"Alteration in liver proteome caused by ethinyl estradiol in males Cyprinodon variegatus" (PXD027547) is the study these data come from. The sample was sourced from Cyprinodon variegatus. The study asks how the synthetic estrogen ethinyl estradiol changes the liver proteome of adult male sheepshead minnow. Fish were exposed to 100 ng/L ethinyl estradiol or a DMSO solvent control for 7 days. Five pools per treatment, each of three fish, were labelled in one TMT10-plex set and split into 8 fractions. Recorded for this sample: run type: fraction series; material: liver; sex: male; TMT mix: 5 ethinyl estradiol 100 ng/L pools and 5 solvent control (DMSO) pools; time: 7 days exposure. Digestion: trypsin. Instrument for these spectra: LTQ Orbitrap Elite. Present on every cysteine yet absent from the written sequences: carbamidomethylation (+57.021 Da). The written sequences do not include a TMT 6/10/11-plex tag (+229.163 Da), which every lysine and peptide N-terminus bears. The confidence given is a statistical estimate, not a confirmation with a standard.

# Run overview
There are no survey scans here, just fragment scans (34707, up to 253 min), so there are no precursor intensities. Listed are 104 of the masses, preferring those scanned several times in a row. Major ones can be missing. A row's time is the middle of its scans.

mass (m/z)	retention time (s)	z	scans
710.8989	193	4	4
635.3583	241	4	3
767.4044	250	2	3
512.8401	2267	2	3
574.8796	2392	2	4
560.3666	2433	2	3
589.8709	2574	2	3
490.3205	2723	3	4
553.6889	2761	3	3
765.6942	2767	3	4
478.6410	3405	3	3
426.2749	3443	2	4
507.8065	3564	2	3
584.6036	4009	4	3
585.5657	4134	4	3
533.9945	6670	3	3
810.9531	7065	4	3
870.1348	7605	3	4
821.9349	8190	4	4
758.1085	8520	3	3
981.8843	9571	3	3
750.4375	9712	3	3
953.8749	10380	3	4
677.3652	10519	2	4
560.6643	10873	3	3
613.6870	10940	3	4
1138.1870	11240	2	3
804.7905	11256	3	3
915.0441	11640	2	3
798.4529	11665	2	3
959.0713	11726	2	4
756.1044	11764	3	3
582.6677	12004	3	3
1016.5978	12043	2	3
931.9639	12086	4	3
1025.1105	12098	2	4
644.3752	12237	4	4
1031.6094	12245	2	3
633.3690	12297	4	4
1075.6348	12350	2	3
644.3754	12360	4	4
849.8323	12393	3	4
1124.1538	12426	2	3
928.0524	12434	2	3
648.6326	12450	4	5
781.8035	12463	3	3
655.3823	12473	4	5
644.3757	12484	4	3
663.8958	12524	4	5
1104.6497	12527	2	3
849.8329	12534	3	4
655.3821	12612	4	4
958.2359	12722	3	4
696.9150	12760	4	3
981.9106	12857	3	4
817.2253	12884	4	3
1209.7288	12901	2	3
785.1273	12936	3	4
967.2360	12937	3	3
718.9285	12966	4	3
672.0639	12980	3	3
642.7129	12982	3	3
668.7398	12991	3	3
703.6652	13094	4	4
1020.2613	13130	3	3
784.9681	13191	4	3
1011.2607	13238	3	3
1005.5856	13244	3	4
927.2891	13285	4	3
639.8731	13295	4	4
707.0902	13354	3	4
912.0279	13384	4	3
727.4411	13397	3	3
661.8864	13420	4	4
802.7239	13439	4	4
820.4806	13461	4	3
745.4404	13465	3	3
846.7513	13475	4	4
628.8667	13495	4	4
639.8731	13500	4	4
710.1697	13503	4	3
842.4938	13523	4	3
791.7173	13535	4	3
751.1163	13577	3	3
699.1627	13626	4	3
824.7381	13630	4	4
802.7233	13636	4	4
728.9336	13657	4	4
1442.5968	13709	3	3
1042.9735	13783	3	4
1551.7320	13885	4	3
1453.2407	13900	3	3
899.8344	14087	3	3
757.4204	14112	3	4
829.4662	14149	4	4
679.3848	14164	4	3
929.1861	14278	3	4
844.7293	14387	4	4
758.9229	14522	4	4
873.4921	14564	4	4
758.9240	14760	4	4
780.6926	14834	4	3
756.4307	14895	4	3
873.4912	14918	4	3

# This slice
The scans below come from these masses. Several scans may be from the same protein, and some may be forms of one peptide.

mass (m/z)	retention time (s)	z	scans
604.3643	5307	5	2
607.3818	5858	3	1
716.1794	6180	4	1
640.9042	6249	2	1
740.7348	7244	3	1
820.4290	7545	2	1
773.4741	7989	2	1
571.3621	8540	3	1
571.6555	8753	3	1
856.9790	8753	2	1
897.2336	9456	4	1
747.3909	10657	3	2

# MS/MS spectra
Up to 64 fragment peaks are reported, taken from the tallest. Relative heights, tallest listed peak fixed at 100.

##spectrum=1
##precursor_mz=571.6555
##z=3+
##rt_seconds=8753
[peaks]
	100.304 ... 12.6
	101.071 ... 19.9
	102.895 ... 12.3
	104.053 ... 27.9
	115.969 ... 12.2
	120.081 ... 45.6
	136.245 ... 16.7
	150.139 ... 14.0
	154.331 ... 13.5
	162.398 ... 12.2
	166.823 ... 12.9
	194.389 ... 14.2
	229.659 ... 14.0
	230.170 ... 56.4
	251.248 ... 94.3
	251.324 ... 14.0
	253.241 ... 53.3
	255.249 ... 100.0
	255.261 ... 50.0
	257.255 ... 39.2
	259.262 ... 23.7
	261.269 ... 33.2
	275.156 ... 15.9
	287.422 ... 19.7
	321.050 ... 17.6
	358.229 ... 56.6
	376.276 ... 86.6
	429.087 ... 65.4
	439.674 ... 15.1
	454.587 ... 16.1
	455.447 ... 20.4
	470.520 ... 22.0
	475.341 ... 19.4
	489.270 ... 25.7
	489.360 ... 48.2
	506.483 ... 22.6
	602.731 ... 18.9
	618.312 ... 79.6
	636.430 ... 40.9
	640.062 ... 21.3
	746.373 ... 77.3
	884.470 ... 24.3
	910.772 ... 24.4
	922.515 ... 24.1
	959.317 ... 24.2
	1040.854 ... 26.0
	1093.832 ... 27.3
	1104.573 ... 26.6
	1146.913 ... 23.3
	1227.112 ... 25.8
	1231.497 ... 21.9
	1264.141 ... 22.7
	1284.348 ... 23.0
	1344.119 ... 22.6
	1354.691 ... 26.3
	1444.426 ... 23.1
Fragment matches: 376.28 [y_1 +K] | 489.36 [y_2 +L] | 636.43 [y_3 +F] | 358.23 [b_1 +Q] | 489.27 [b_2 +M] | 618.31 [b_3 +E] | 746.37 [b_4 +Q] | 101.07 [immonium Q] | 104.05 [immonium M] | 120.08 [immonium F] | 230.17 [cleaved tag]
Candidates: {"QMEQISMFLK": "confident, 99%"}
Protein: Transgelin (A0A3Q2DJT9)

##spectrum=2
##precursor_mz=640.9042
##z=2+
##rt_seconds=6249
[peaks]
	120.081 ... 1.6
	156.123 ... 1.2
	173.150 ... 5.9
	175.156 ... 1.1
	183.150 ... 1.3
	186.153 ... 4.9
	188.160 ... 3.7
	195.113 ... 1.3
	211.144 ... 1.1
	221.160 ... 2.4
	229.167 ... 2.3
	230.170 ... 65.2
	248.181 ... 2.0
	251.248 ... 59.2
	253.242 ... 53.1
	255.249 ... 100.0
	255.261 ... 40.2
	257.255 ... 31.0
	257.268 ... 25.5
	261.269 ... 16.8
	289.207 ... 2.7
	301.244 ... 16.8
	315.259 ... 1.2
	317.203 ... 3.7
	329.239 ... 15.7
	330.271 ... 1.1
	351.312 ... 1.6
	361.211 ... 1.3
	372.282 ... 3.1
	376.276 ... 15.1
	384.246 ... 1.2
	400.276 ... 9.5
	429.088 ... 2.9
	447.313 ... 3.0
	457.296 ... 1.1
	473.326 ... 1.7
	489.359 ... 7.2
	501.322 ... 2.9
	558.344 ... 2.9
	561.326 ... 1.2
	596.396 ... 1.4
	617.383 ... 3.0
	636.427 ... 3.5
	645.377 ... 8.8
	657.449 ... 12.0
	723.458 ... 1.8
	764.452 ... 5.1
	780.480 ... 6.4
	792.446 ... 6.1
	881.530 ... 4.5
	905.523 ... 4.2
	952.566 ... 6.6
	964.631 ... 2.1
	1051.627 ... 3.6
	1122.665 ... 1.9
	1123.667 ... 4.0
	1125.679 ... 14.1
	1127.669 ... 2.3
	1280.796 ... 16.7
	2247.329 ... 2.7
Fragment matches: 376.28 [y_1 +K] | 489.36 [y_2 +L] | 636.43 [y_3 +F] | 723.46 [y_4 +S] | 780.48 [y_5 +G] | 881.53 [y_6 +T] | 952.57 [y_7 +A] | 329.24 [b_1 +V] | 400.28 [b_2 +A] | 501.32 [b_3 +T] | 558.34 [b_4 +G] | 645.38 [b_5 +S] | 792.45 [b_6 +F] | 905.52 [b_7 +L] | 301.24 [a_1] | 372.28 [a_2] | 473.33 [a_3] | 617.38 [a_5] | 764.45 [a_6] | 1280.80 [p] | 120.08 [immonium F] | 230.17 [cleaved tag]
Candidates: {"VATGSFLK": "confident, 99%"}
Protein: PurE domain-containing protein (A0A3Q2CUQ0)

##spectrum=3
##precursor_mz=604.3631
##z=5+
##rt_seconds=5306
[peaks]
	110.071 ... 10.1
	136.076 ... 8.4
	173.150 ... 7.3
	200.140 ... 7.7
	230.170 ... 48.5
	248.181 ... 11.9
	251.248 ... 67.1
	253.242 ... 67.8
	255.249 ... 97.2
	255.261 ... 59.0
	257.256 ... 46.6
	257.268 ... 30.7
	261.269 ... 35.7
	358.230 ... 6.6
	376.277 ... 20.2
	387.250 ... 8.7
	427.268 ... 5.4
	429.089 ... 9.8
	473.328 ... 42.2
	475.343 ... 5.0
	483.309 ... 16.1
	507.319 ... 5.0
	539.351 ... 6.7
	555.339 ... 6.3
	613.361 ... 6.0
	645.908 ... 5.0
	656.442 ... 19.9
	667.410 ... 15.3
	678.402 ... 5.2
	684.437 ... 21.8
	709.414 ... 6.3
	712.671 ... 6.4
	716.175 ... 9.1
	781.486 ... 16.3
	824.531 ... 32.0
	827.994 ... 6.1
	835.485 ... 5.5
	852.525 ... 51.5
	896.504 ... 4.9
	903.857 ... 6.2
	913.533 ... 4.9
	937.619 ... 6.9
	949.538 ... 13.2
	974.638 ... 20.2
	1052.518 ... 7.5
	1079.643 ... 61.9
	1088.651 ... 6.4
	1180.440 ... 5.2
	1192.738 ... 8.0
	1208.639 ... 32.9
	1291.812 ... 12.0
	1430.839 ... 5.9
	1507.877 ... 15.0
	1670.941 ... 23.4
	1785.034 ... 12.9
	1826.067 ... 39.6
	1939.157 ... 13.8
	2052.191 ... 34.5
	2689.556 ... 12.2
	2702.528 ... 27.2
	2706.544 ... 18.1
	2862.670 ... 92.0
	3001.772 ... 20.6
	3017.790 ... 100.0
Fragment matches: 376.28 [y_1 +K] | 473.33 [y_2 +P] | 974.64 [y_5 +SGK] | 1826.07 [y_10] | 913.53 [y_10²⁺] | 1939.16 [y_11 +I] | 684.44 [b_4] | 781.49 [b_5 +P] | 852.53 [b_6 +A] | 483.31 [b_7²⁺ +I] | 1079.64 [b_8 +N] | 1192.74 [b_9 +I] | 678.40 [b_10²⁺ +Y] | 539.35 [b_3-NH3] | 667.41 [b_4-NH3] | 656.44 [a_4] | 824.53 [a_6] | 3017.79 [p] | 136.08 [immonium Y] | 230.17 [cleaved tag]
Candidates: {"RLGQPAINIYTDKDSGKPK": "confident, 99%"}
Protein: EWS RNA-binding protein 1b (A0A3Q2D020)

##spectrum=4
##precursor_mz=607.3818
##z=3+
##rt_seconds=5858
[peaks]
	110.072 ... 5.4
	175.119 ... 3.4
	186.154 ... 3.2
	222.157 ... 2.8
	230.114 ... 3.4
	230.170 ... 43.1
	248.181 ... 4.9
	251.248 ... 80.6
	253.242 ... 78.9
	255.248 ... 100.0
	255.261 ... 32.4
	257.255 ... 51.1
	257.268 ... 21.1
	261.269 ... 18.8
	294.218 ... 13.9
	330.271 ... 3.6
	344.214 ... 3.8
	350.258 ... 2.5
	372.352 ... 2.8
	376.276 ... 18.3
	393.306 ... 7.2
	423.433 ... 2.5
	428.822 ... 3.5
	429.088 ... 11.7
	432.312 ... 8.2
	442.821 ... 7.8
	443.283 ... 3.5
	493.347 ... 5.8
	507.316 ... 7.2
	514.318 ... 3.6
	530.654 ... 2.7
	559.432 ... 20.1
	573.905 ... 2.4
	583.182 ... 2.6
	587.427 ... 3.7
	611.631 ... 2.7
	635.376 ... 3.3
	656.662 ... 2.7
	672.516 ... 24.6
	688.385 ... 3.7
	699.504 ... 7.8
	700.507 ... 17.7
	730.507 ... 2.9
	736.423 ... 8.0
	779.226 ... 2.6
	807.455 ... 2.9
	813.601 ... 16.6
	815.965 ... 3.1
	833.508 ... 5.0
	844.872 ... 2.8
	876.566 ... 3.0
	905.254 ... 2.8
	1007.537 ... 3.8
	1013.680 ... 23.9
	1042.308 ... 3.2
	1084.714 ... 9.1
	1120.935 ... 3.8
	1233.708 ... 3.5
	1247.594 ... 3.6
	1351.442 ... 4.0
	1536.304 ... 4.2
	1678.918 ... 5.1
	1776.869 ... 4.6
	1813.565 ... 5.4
Fragment matches: 376.28 [y_1 +K] | 507.32 [y_2 +M] | 635.38 [y_3 +Q] | 736.42 [y_4 +T] | 807.46 [y_5 +A] | 1007.54 [y_7 +AE] | 1233.71 [y_9 +II] | 587.43 [b_1 +K] | 294.22 [b_1²⁺] | 700.51 [b_2 +I] | 813.60 [b_3 +I] | 442.82 [b_4²⁺ +A] | 1013.68 [b_5 +E] | 1084.71 [b_6 +A] | 559.43 [a_1] | 672.52 [a_2] | 230.17 [cleaved tag]
Candidates: {"KIIAEATQMK": "confident, 99%"}
Protein: Sulfotransferase (A0A3Q2E6I6)

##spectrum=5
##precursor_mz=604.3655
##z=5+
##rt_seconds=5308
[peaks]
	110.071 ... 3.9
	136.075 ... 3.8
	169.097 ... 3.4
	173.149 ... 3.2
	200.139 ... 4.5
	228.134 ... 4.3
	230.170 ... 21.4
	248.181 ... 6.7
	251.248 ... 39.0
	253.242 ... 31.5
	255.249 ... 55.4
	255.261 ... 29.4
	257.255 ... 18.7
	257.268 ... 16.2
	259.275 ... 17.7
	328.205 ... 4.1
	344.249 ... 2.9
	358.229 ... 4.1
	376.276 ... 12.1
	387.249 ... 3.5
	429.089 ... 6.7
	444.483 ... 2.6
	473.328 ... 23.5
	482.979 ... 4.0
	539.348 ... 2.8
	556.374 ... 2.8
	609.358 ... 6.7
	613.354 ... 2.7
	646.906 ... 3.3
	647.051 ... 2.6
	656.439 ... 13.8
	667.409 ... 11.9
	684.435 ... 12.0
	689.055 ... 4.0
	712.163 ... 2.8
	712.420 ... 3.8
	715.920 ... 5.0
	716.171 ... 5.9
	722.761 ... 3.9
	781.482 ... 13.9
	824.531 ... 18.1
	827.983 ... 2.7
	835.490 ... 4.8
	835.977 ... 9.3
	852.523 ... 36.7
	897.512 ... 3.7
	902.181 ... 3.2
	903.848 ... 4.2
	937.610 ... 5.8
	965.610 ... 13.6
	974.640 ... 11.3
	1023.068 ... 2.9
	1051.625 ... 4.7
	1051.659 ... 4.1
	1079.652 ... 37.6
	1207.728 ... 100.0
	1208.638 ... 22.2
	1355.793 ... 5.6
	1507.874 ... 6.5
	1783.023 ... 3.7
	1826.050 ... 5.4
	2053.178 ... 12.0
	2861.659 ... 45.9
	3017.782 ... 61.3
Same precursor as scan 3 and at about the same time. The peaks in common include scan 3's b_4, b_5, b_6, b_8, y_1, y_2, y_5 and y_10.
Fragment matches: 376.28 [y_1 +K] | 473.33 [y_2 +P] | 974.64 [y_5 +SGK] | 482.98 [y_7³⁺ +KD] | 1826.05 [y_10 +YTD] | 609.36 [y_10³⁺] | 647.05 [y_11³⁺ +I] | 2053.18 [y_12 +N] | 722.76 [y_13³⁺ +I] | 556.37 [b_3 +RLG] | 684.44 [b_4 +Q] | 781.48 [b_5 +P] | 852.52 [b_6 +A] | 965.61 [b_7 +I] | 1079.65 [b_8 +N] | 1355.79 [b_10 +IY] | 539.35 [b_3-NH3] | 667.41 [b_4-NH3] | 835.49 [b_6-NH3] | 656.44 [a_4] | 824.53 [a_6] | 937.61 [a_7] | 1051.66 [a_8] | 3017.78 [p] | 136.08 [immonium Y] | 230.17 [cleaved tag]
Candidates: {"RLGQPAINIYTDKDSGKPK": "confident, 99%"}
Protein: EWS RNA-binding protein 1b (A0A3Q2D020)

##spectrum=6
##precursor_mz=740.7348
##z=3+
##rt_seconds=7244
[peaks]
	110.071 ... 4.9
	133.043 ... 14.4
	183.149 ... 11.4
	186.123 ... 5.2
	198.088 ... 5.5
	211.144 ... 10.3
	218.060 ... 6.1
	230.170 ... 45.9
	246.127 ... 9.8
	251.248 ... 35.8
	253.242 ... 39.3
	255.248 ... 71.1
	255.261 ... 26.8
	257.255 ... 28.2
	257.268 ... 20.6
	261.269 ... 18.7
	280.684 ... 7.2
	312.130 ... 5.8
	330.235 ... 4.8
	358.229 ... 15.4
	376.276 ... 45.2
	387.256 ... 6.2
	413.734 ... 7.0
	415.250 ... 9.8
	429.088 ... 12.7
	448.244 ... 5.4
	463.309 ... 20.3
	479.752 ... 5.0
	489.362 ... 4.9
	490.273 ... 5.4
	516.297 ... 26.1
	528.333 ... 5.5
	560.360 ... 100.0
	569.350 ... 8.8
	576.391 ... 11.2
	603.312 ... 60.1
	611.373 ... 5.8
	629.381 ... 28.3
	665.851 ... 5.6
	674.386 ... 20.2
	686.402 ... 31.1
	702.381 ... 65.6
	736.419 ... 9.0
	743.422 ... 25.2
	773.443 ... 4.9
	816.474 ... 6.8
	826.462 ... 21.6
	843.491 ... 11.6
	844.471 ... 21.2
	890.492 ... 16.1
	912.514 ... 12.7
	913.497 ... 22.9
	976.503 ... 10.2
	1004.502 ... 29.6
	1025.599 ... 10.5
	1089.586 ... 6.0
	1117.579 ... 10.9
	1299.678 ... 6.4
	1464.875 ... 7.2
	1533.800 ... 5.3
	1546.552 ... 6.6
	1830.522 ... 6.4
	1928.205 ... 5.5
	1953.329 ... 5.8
Fragment matches: 376.28 [y_1 +K] | 463.31 [y_2 +S] | 560.36 [y_3 +P] | 280.68 [y_3²⁺] | 890.49 [y_6 +GCI] | 415.25 [b_2 +NA] | 516.30 [b_3 +T] | 629.38 [b_4 +L] | 686.40 [b_5 +G] | 743.42 [b_6 +G] | 844.47 [b_7 +T] | 1004.50 [b_8 +C] | 1117.58 [b_9 +L] | 611.37 [b_4-H2O] | 826.46 [b_7-H2O] | 387.26 [a_2] | 816.47 [a_7] | 976.50 [a_8] | 1089.59 [a_9] | 133.04 [immonium C(cam)] | 230.17 [cleaved tag]
Candidates: {"NATLGGTCLNVGCIPSK": "confident, 99%"}
Protein: Dihydrolipoyl dehydrogenase (A0A3Q2GGT5)
Further peaks fit a co-eluting peptide: QMNVPIIQNSQCSLK, charge 3, m/z 740.07; its peaks: 489.36 [y_2] | 576.39 [y_3] | 603.31 [b_3] | 702.38 [b_4] | 736.42 [y_4] | 912.51 [b_6] | 1025.60 [b_7]

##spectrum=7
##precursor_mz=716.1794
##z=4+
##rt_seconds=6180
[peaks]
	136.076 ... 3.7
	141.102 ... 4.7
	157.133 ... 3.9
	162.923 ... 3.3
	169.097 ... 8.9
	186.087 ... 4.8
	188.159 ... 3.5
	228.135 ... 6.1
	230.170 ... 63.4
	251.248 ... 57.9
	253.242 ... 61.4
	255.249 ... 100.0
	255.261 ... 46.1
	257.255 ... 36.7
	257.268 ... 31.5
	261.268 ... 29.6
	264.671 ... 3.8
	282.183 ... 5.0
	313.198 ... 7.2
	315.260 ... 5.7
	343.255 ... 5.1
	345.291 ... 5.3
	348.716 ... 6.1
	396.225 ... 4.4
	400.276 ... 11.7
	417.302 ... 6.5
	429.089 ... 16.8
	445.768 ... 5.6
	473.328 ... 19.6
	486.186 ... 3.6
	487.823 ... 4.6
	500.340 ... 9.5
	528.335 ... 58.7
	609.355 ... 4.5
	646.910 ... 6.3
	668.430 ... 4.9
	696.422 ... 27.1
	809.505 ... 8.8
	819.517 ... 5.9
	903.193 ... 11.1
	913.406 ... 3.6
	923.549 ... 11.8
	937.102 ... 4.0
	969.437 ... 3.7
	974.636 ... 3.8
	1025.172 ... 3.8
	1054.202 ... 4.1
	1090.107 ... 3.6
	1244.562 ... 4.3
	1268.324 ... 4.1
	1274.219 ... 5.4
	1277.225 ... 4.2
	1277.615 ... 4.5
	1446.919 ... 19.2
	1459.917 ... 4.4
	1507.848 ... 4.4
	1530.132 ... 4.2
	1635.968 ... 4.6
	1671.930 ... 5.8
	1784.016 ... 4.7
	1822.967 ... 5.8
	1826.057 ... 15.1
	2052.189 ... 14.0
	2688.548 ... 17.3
Compared with scan 3, the neutral mass is about 156.09 Da lighter. The peaks in common include that scan's y_2, y_5 and y_10. Moved by the same mass: scan 3's b_4 to 528.34 (b_3 here), b_6 to 696.42 (b_5 here), b_8 to 923.55 (b_7 here).
Fragment matches: 473.33 [y_2 +PK] | 974.64 [y_5 +SGK] | 487.82 [y_5²⁺] | 1446.92 [y_7 +KD] | 1826.06 [y_10 +YTD] | 609.36 [y_10³⁺] | 343.26 [b_1 +L] | 400.28 [b_2 +G] | 528.34 [b_3 +Q] | 696.42 [b_5 +PA] | 809.51 [b_6 +I] | 923.55 [b_7 +N] | 315.26 [a_1] | 500.34 [a_3] | 668.43 [a_5] | 282.18 [int(PAI)] | 396.23 [int(PAIN)] | 136.08 [immonium Y] | 230.17 [cleaved tag]
Candidates: {"LGQPAINIYTDKDSGKPK": "confident, 99%"}
Protein: EWS RNA-binding protein 1b (A0A3Q2D020)

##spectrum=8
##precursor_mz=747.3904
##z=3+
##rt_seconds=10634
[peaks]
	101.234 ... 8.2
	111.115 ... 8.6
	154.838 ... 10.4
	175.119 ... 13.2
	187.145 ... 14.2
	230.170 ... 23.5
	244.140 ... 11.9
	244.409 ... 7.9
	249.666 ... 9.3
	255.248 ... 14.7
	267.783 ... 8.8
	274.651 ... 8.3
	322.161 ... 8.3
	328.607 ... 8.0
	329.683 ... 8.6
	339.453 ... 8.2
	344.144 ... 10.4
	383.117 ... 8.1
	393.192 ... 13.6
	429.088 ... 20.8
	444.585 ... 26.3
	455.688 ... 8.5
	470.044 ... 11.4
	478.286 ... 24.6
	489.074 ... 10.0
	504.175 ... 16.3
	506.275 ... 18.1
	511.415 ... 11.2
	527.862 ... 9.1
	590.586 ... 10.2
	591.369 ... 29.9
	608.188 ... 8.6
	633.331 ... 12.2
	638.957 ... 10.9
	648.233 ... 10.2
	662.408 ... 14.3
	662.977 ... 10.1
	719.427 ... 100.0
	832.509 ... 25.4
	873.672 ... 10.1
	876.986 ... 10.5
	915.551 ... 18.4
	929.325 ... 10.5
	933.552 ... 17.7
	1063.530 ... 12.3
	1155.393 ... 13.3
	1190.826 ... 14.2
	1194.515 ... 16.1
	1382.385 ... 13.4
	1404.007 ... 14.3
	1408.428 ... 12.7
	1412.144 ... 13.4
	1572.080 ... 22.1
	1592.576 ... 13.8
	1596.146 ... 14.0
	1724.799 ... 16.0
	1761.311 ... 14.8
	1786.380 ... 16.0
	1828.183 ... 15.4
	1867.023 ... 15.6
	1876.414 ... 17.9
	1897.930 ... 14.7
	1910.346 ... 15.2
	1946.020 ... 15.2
Fragment matches: 175.12 [y_1 +R] | 393.19 [y_3 +MS] | 506.28 [y_4 +I] | 1194.52 [y_10] | 478.29 [b_2 +FT] | 591.37 [b_3 +L] | 662.41 [b_4 +A] | 719.43 [b_5 +G] | 832.51 [b_6 +L] | 933.55 [b_7 +T] | 244.14 [y_2-H2O] | 915.55 [b_7-H2O] | 344.14 [int(EVD)] | 504.18 [int(CEVD)] | 230.17 [cleaved tag]
Candidates: {"FTLAGLTIGQCEVDIMSR": "confident, 99%"}
Protein: PurE domain-containing protein (A0A3Q2CUQ0)

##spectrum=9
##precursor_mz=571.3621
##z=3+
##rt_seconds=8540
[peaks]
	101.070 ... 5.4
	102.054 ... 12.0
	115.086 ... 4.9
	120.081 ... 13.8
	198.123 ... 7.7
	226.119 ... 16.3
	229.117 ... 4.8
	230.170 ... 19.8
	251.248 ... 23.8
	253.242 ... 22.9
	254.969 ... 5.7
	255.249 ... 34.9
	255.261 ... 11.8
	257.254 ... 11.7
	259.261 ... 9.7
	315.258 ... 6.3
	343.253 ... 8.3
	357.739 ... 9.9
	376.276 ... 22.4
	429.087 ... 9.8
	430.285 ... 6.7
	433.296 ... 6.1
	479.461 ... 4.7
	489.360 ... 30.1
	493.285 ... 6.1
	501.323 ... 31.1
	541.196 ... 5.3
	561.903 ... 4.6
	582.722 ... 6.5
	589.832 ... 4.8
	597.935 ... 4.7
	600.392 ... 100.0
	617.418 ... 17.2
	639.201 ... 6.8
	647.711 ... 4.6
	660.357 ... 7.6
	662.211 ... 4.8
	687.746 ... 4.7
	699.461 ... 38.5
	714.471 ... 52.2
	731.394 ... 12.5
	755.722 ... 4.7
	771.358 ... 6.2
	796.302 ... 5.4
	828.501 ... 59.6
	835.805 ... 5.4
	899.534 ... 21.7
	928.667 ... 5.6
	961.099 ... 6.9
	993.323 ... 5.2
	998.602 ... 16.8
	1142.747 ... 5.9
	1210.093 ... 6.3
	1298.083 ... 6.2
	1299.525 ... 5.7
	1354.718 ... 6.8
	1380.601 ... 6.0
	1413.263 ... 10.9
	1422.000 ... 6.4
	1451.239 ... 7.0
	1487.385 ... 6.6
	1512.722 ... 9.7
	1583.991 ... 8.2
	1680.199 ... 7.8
Fragment matches: 376.28 [y_1 +K] | 489.36 [y_2 +L] | 617.42 [y_3 +Q] | 714.47 [y_4 +P] | 357.74 [y_4²⁺] | 343.25 [b_1 +I] | 430.29 [b_2 +S] | 501.32 [b_3 +A] | 600.39 [b_4 +V] | 699.46 [b_5 +V] | 828.50 [b_6 +E] | 899.53 [b_7 +A] | 998.60 [b_8 +V] | 315.26 [a_1] | 198.12 [int(PQ-CO)] | 226.12 [int(PQ)] | 229.12 [int(VE)] | 101.07 [immonium Q] | 102.05 [immonium E] | 230.17 [cleaved tag]
Candidates: {"ISAVVEAVPQLK": "confident, 99%"}
Protein: GMP reductase (GMPR, A0A3Q2DZ84)

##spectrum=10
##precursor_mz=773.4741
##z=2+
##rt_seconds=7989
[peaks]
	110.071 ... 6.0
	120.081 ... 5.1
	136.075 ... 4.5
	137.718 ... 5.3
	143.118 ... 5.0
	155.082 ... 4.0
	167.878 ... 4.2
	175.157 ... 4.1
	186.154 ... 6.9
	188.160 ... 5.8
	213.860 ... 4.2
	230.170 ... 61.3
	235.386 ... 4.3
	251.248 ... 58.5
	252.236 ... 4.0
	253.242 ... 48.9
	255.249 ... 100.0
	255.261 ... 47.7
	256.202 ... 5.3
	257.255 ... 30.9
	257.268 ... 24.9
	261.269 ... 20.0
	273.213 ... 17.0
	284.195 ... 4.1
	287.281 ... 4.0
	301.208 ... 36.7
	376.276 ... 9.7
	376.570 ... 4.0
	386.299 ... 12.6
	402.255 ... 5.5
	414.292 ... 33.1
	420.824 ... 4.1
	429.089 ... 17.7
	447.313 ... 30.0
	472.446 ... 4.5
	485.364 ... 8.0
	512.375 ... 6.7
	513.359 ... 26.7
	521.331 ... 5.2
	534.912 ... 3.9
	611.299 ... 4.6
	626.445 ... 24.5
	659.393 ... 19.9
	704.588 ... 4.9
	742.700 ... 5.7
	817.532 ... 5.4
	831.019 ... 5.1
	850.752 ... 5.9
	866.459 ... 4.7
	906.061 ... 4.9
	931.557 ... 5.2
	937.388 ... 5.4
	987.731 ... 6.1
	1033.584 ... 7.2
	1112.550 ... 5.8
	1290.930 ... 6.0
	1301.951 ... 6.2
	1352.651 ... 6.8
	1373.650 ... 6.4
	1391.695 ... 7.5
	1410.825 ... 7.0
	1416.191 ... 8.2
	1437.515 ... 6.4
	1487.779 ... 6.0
Fragment matches: 376.28 [y_1 +K] | 447.31 [y_2 +A] | 659.39 [y_4 +PD] | 1033.58 [y_7 +LFN] | 301.21 [b_1 +A] | 414.29 [b_2 +I] | 513.36 [b_3 +V] | 626.45 [b_4 +L] | 273.21 [a_1] | 386.30 [a_2] | 485.36 [a_3] | 120.08 [immonium F] | 230.17 [cleaved tag]
Candidates: {"AIVLFNPDAK": "fairly confident, 90%"}
Protein: Retinoic acid receptor RXR (A0A3Q2C8X5)

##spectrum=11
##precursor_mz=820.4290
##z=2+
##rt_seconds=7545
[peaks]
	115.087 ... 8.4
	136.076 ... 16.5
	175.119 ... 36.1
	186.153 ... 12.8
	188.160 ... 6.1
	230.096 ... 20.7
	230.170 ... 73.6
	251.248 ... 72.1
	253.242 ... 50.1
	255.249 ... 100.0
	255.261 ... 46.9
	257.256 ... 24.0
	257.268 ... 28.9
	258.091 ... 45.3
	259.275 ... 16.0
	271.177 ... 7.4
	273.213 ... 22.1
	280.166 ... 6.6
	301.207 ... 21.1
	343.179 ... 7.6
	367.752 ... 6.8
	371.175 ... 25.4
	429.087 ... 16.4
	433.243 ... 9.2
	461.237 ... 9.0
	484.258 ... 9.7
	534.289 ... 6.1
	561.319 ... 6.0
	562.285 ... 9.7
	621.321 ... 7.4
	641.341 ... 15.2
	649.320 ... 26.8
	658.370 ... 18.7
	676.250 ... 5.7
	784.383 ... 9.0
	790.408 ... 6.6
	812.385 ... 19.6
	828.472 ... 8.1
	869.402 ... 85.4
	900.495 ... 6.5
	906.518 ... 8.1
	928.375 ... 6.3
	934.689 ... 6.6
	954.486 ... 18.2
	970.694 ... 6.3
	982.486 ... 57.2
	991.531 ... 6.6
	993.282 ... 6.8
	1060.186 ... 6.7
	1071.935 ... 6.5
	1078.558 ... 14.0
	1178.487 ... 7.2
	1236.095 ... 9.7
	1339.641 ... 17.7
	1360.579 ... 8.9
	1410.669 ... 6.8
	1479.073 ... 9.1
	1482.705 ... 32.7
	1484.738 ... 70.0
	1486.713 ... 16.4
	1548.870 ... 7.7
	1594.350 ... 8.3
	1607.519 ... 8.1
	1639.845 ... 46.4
Fragment matches: 175.12 [y_1 +R] | 561.32 [y_4 +CIL] | 658.37 [y_5 +P] | 828.47 [y_7 +GL] | 991.53 [y_8 +Y] | 1078.56 [y_9 +S] | 1339.64 [y_11 +CT] | 301.21 [b_1 +A] | 461.24 [b_2 +C] | 562.29 [b_3 +T] | 649.32 [b_4 +S] | 812.39 [b_5 +Y] | 869.40 [b_6 +G] | 982.49 [b_7 +L] | 271.18 [y_2-NH3] | 641.34 [y_5-NH3] | 273.21 [a_1] | 433.24 [a_2] | 534.29 [a_3] | 621.32 [a_4] | 784.38 [a_5] | 954.49 [a_7] | 1639.85 [p] | 371.18 [int(LPC)] | 484.26 [int(LPCI)] | 136.08 [immonium Y] | 230.17 [cleaved tag]
Candidates: {"ACTSYGLPCILR": "confident, 99%"}
Protein: PurE domain-containing protein (A0A3Q2CUQ0)

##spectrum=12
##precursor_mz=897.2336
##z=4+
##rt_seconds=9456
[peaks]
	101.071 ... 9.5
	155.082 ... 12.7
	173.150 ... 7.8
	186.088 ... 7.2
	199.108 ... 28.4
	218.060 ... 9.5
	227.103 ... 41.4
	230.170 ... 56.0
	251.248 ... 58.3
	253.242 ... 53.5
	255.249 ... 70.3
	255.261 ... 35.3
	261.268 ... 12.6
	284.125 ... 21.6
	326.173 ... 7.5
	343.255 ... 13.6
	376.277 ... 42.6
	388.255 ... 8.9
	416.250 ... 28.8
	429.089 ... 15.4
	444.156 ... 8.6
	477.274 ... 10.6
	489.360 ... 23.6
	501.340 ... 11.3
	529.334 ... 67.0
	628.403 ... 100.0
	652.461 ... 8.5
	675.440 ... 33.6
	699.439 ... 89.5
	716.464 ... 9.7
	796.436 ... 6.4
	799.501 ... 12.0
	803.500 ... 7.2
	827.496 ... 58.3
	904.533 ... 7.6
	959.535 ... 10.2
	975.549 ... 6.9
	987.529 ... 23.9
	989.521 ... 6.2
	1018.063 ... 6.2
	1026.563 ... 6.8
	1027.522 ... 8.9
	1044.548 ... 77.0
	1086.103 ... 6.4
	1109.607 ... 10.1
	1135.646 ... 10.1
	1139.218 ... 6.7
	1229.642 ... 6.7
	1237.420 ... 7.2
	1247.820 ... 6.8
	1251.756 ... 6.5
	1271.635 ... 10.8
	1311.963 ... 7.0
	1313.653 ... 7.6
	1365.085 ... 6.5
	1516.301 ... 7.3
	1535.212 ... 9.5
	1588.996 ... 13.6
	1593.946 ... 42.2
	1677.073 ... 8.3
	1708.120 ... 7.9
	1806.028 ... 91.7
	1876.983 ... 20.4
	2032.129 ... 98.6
Fragment matches: 376.28 [y_1 +K] | 489.36 [y_2 +L] | 675.44 [y_3 +W] | 803.50 [y_4 +Q] | 1135.65 [y_7 +GFQ] | 1593.95 [y_9 +KT] | 1806.03 [y_11 +PD] | 2032.13 [y_13 +PE] | 416.25 [b_1 +W] | 529.33 [b_2 +I] | 628.40 [b_3 +V] | 699.44 [b_4 +A] | 827.50 [b_5 +Q] | 987.53 [b_6 +C] | 1044.55 [b_7 +G] | 959.54 [y_12-NH3²⁺] | 1027.52 [b_7-NH3] | 388.26 [a_1] | 501.34 [a_2] | 799.50 [a_5] | 155.08 [int(GP)] | 186.09 [int(GQ)] | 199.11 [int(PE-CO)] | 218.06 [int(CG)] | 227.10 [int(PE)] | 284.13 [int(GPE)] | 326.17 [int(PEV)] | 444.16 [int(CGPE)] | 796.44 [int(PEPDK)] | 101.07 [immonium Q] | 230.17 [cleaved tag]
Candidates: {"WIVAQCGPEVGQPEPDKTGFQQWLK": "confident, 99%"}
Protein: Transgelin (A0A3Q2DJT9)

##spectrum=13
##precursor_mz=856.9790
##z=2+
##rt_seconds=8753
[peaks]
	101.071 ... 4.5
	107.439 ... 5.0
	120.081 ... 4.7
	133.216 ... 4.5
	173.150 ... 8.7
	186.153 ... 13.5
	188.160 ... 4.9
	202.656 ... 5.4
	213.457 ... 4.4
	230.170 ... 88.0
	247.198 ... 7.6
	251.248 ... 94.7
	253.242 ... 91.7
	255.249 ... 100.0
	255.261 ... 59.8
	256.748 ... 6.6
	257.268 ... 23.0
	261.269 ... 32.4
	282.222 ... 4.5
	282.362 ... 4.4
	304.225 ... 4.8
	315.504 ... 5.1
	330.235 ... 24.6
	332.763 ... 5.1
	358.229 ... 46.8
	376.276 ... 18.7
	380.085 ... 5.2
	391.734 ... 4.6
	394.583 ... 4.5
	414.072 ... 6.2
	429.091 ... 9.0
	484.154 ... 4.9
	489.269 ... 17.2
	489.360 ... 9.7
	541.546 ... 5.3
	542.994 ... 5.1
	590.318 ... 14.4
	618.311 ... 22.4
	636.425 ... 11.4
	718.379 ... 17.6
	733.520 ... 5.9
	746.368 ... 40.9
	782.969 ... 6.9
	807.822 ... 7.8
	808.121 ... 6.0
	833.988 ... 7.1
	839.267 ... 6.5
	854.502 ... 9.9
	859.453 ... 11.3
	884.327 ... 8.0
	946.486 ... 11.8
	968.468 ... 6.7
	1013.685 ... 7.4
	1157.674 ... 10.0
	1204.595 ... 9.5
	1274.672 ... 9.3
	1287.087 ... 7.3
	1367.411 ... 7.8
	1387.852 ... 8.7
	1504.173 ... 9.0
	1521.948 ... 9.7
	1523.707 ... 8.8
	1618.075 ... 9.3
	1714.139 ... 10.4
The same neutral mass as scan 1, in a different charge state and at about the same time. The peaks in common include that scan's b_1, b_2, b_3, b_4, y_1, y_2 and y_3.
Fragment matches: 376.28 [y_1 +K] | 489.36 [y_2 +L] | 636.43 [y_3 +F] | 854.50 [y_5 +SM] | 358.23 [b_1 +Q] | 489.27 [b_2 +M] | 618.31 [b_3 +E] | 746.37 [b_4 +Q] | 859.45 [b_5 +I] | 946.49 [b_6 +S] | 330.24 [a_1] | 590.32 [a_3] | 718.38 [a_4] | 101.07 [immonium Q] | 120.08 [immonium F] | 230.17 [cleaved tag]
Candidates: {"QMEQISMFLK": "confident, 99%"}
Protein: Transgelin (A0A3Q2DJT9)

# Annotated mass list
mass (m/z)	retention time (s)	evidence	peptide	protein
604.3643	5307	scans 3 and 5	RLGQPAINIYTDKDSGKPK	EWS RNA-binding protein 1b (A0A3Q2D020)
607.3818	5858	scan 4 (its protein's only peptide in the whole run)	KIIAEATQMK	Sulfotransferase (A0A3Q2E6I6) (rests on one peptide)
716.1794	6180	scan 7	LGQPAINIYTDKDSGKPK	EWS RNA-binding protein 1b (A0A3Q2D020)
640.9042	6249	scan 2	VATGSFLK	PurE domain-containing protein (A0A3Q2CUQ0)
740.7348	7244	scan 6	NATLGGTCLNVGCIPSK	Dihydrolipoyl dehydrogenase (A0A3Q2GGT5)
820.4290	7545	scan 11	ACTSYGLPCILR	PurE domain-containing protein (A0A3Q2CUQ0)
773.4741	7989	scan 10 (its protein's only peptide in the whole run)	AIVLFNPDAK	Retinoic acid receptor RXR (A0A3Q2C8X5) (rests on one peptide)
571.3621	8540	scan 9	ISAVVEAVPQLK	GMPR
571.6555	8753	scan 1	QMEQISMFLK	Transgelin (A0A3Q2DJT9)
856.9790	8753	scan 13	QMEQISMFLK	Transgelin (A0A3Q2DJT9)
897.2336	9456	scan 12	WIVAQCGPEVGQPEPDKTGFQQWLK	Transgelin (A0A3Q2DJT9)
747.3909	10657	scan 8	FTLAGLTIGQCEVDIMSR	PurE domain-containing protein (A0A3Q2CUQ0)

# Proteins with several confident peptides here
- Scans 1, 12 and 13: 2 peptides of Transgelin (A0A3Q2DJT9). These scans cover residues 33-57 and 88-97 of its 201 residues.
- Scans 2, 8 and 11: 3 peptides of PurE domain-containing protein (A0A3Q2CUQ0). These scans cover residues 705-712, 752-769 and 889-900 of its 1027 residues.
- Scans 3, 5 and 7: 2 peptides of EWS RNA-binding protein 1b (A0A3Q2D020). These scans cover residues 353-371 of its 602 residues.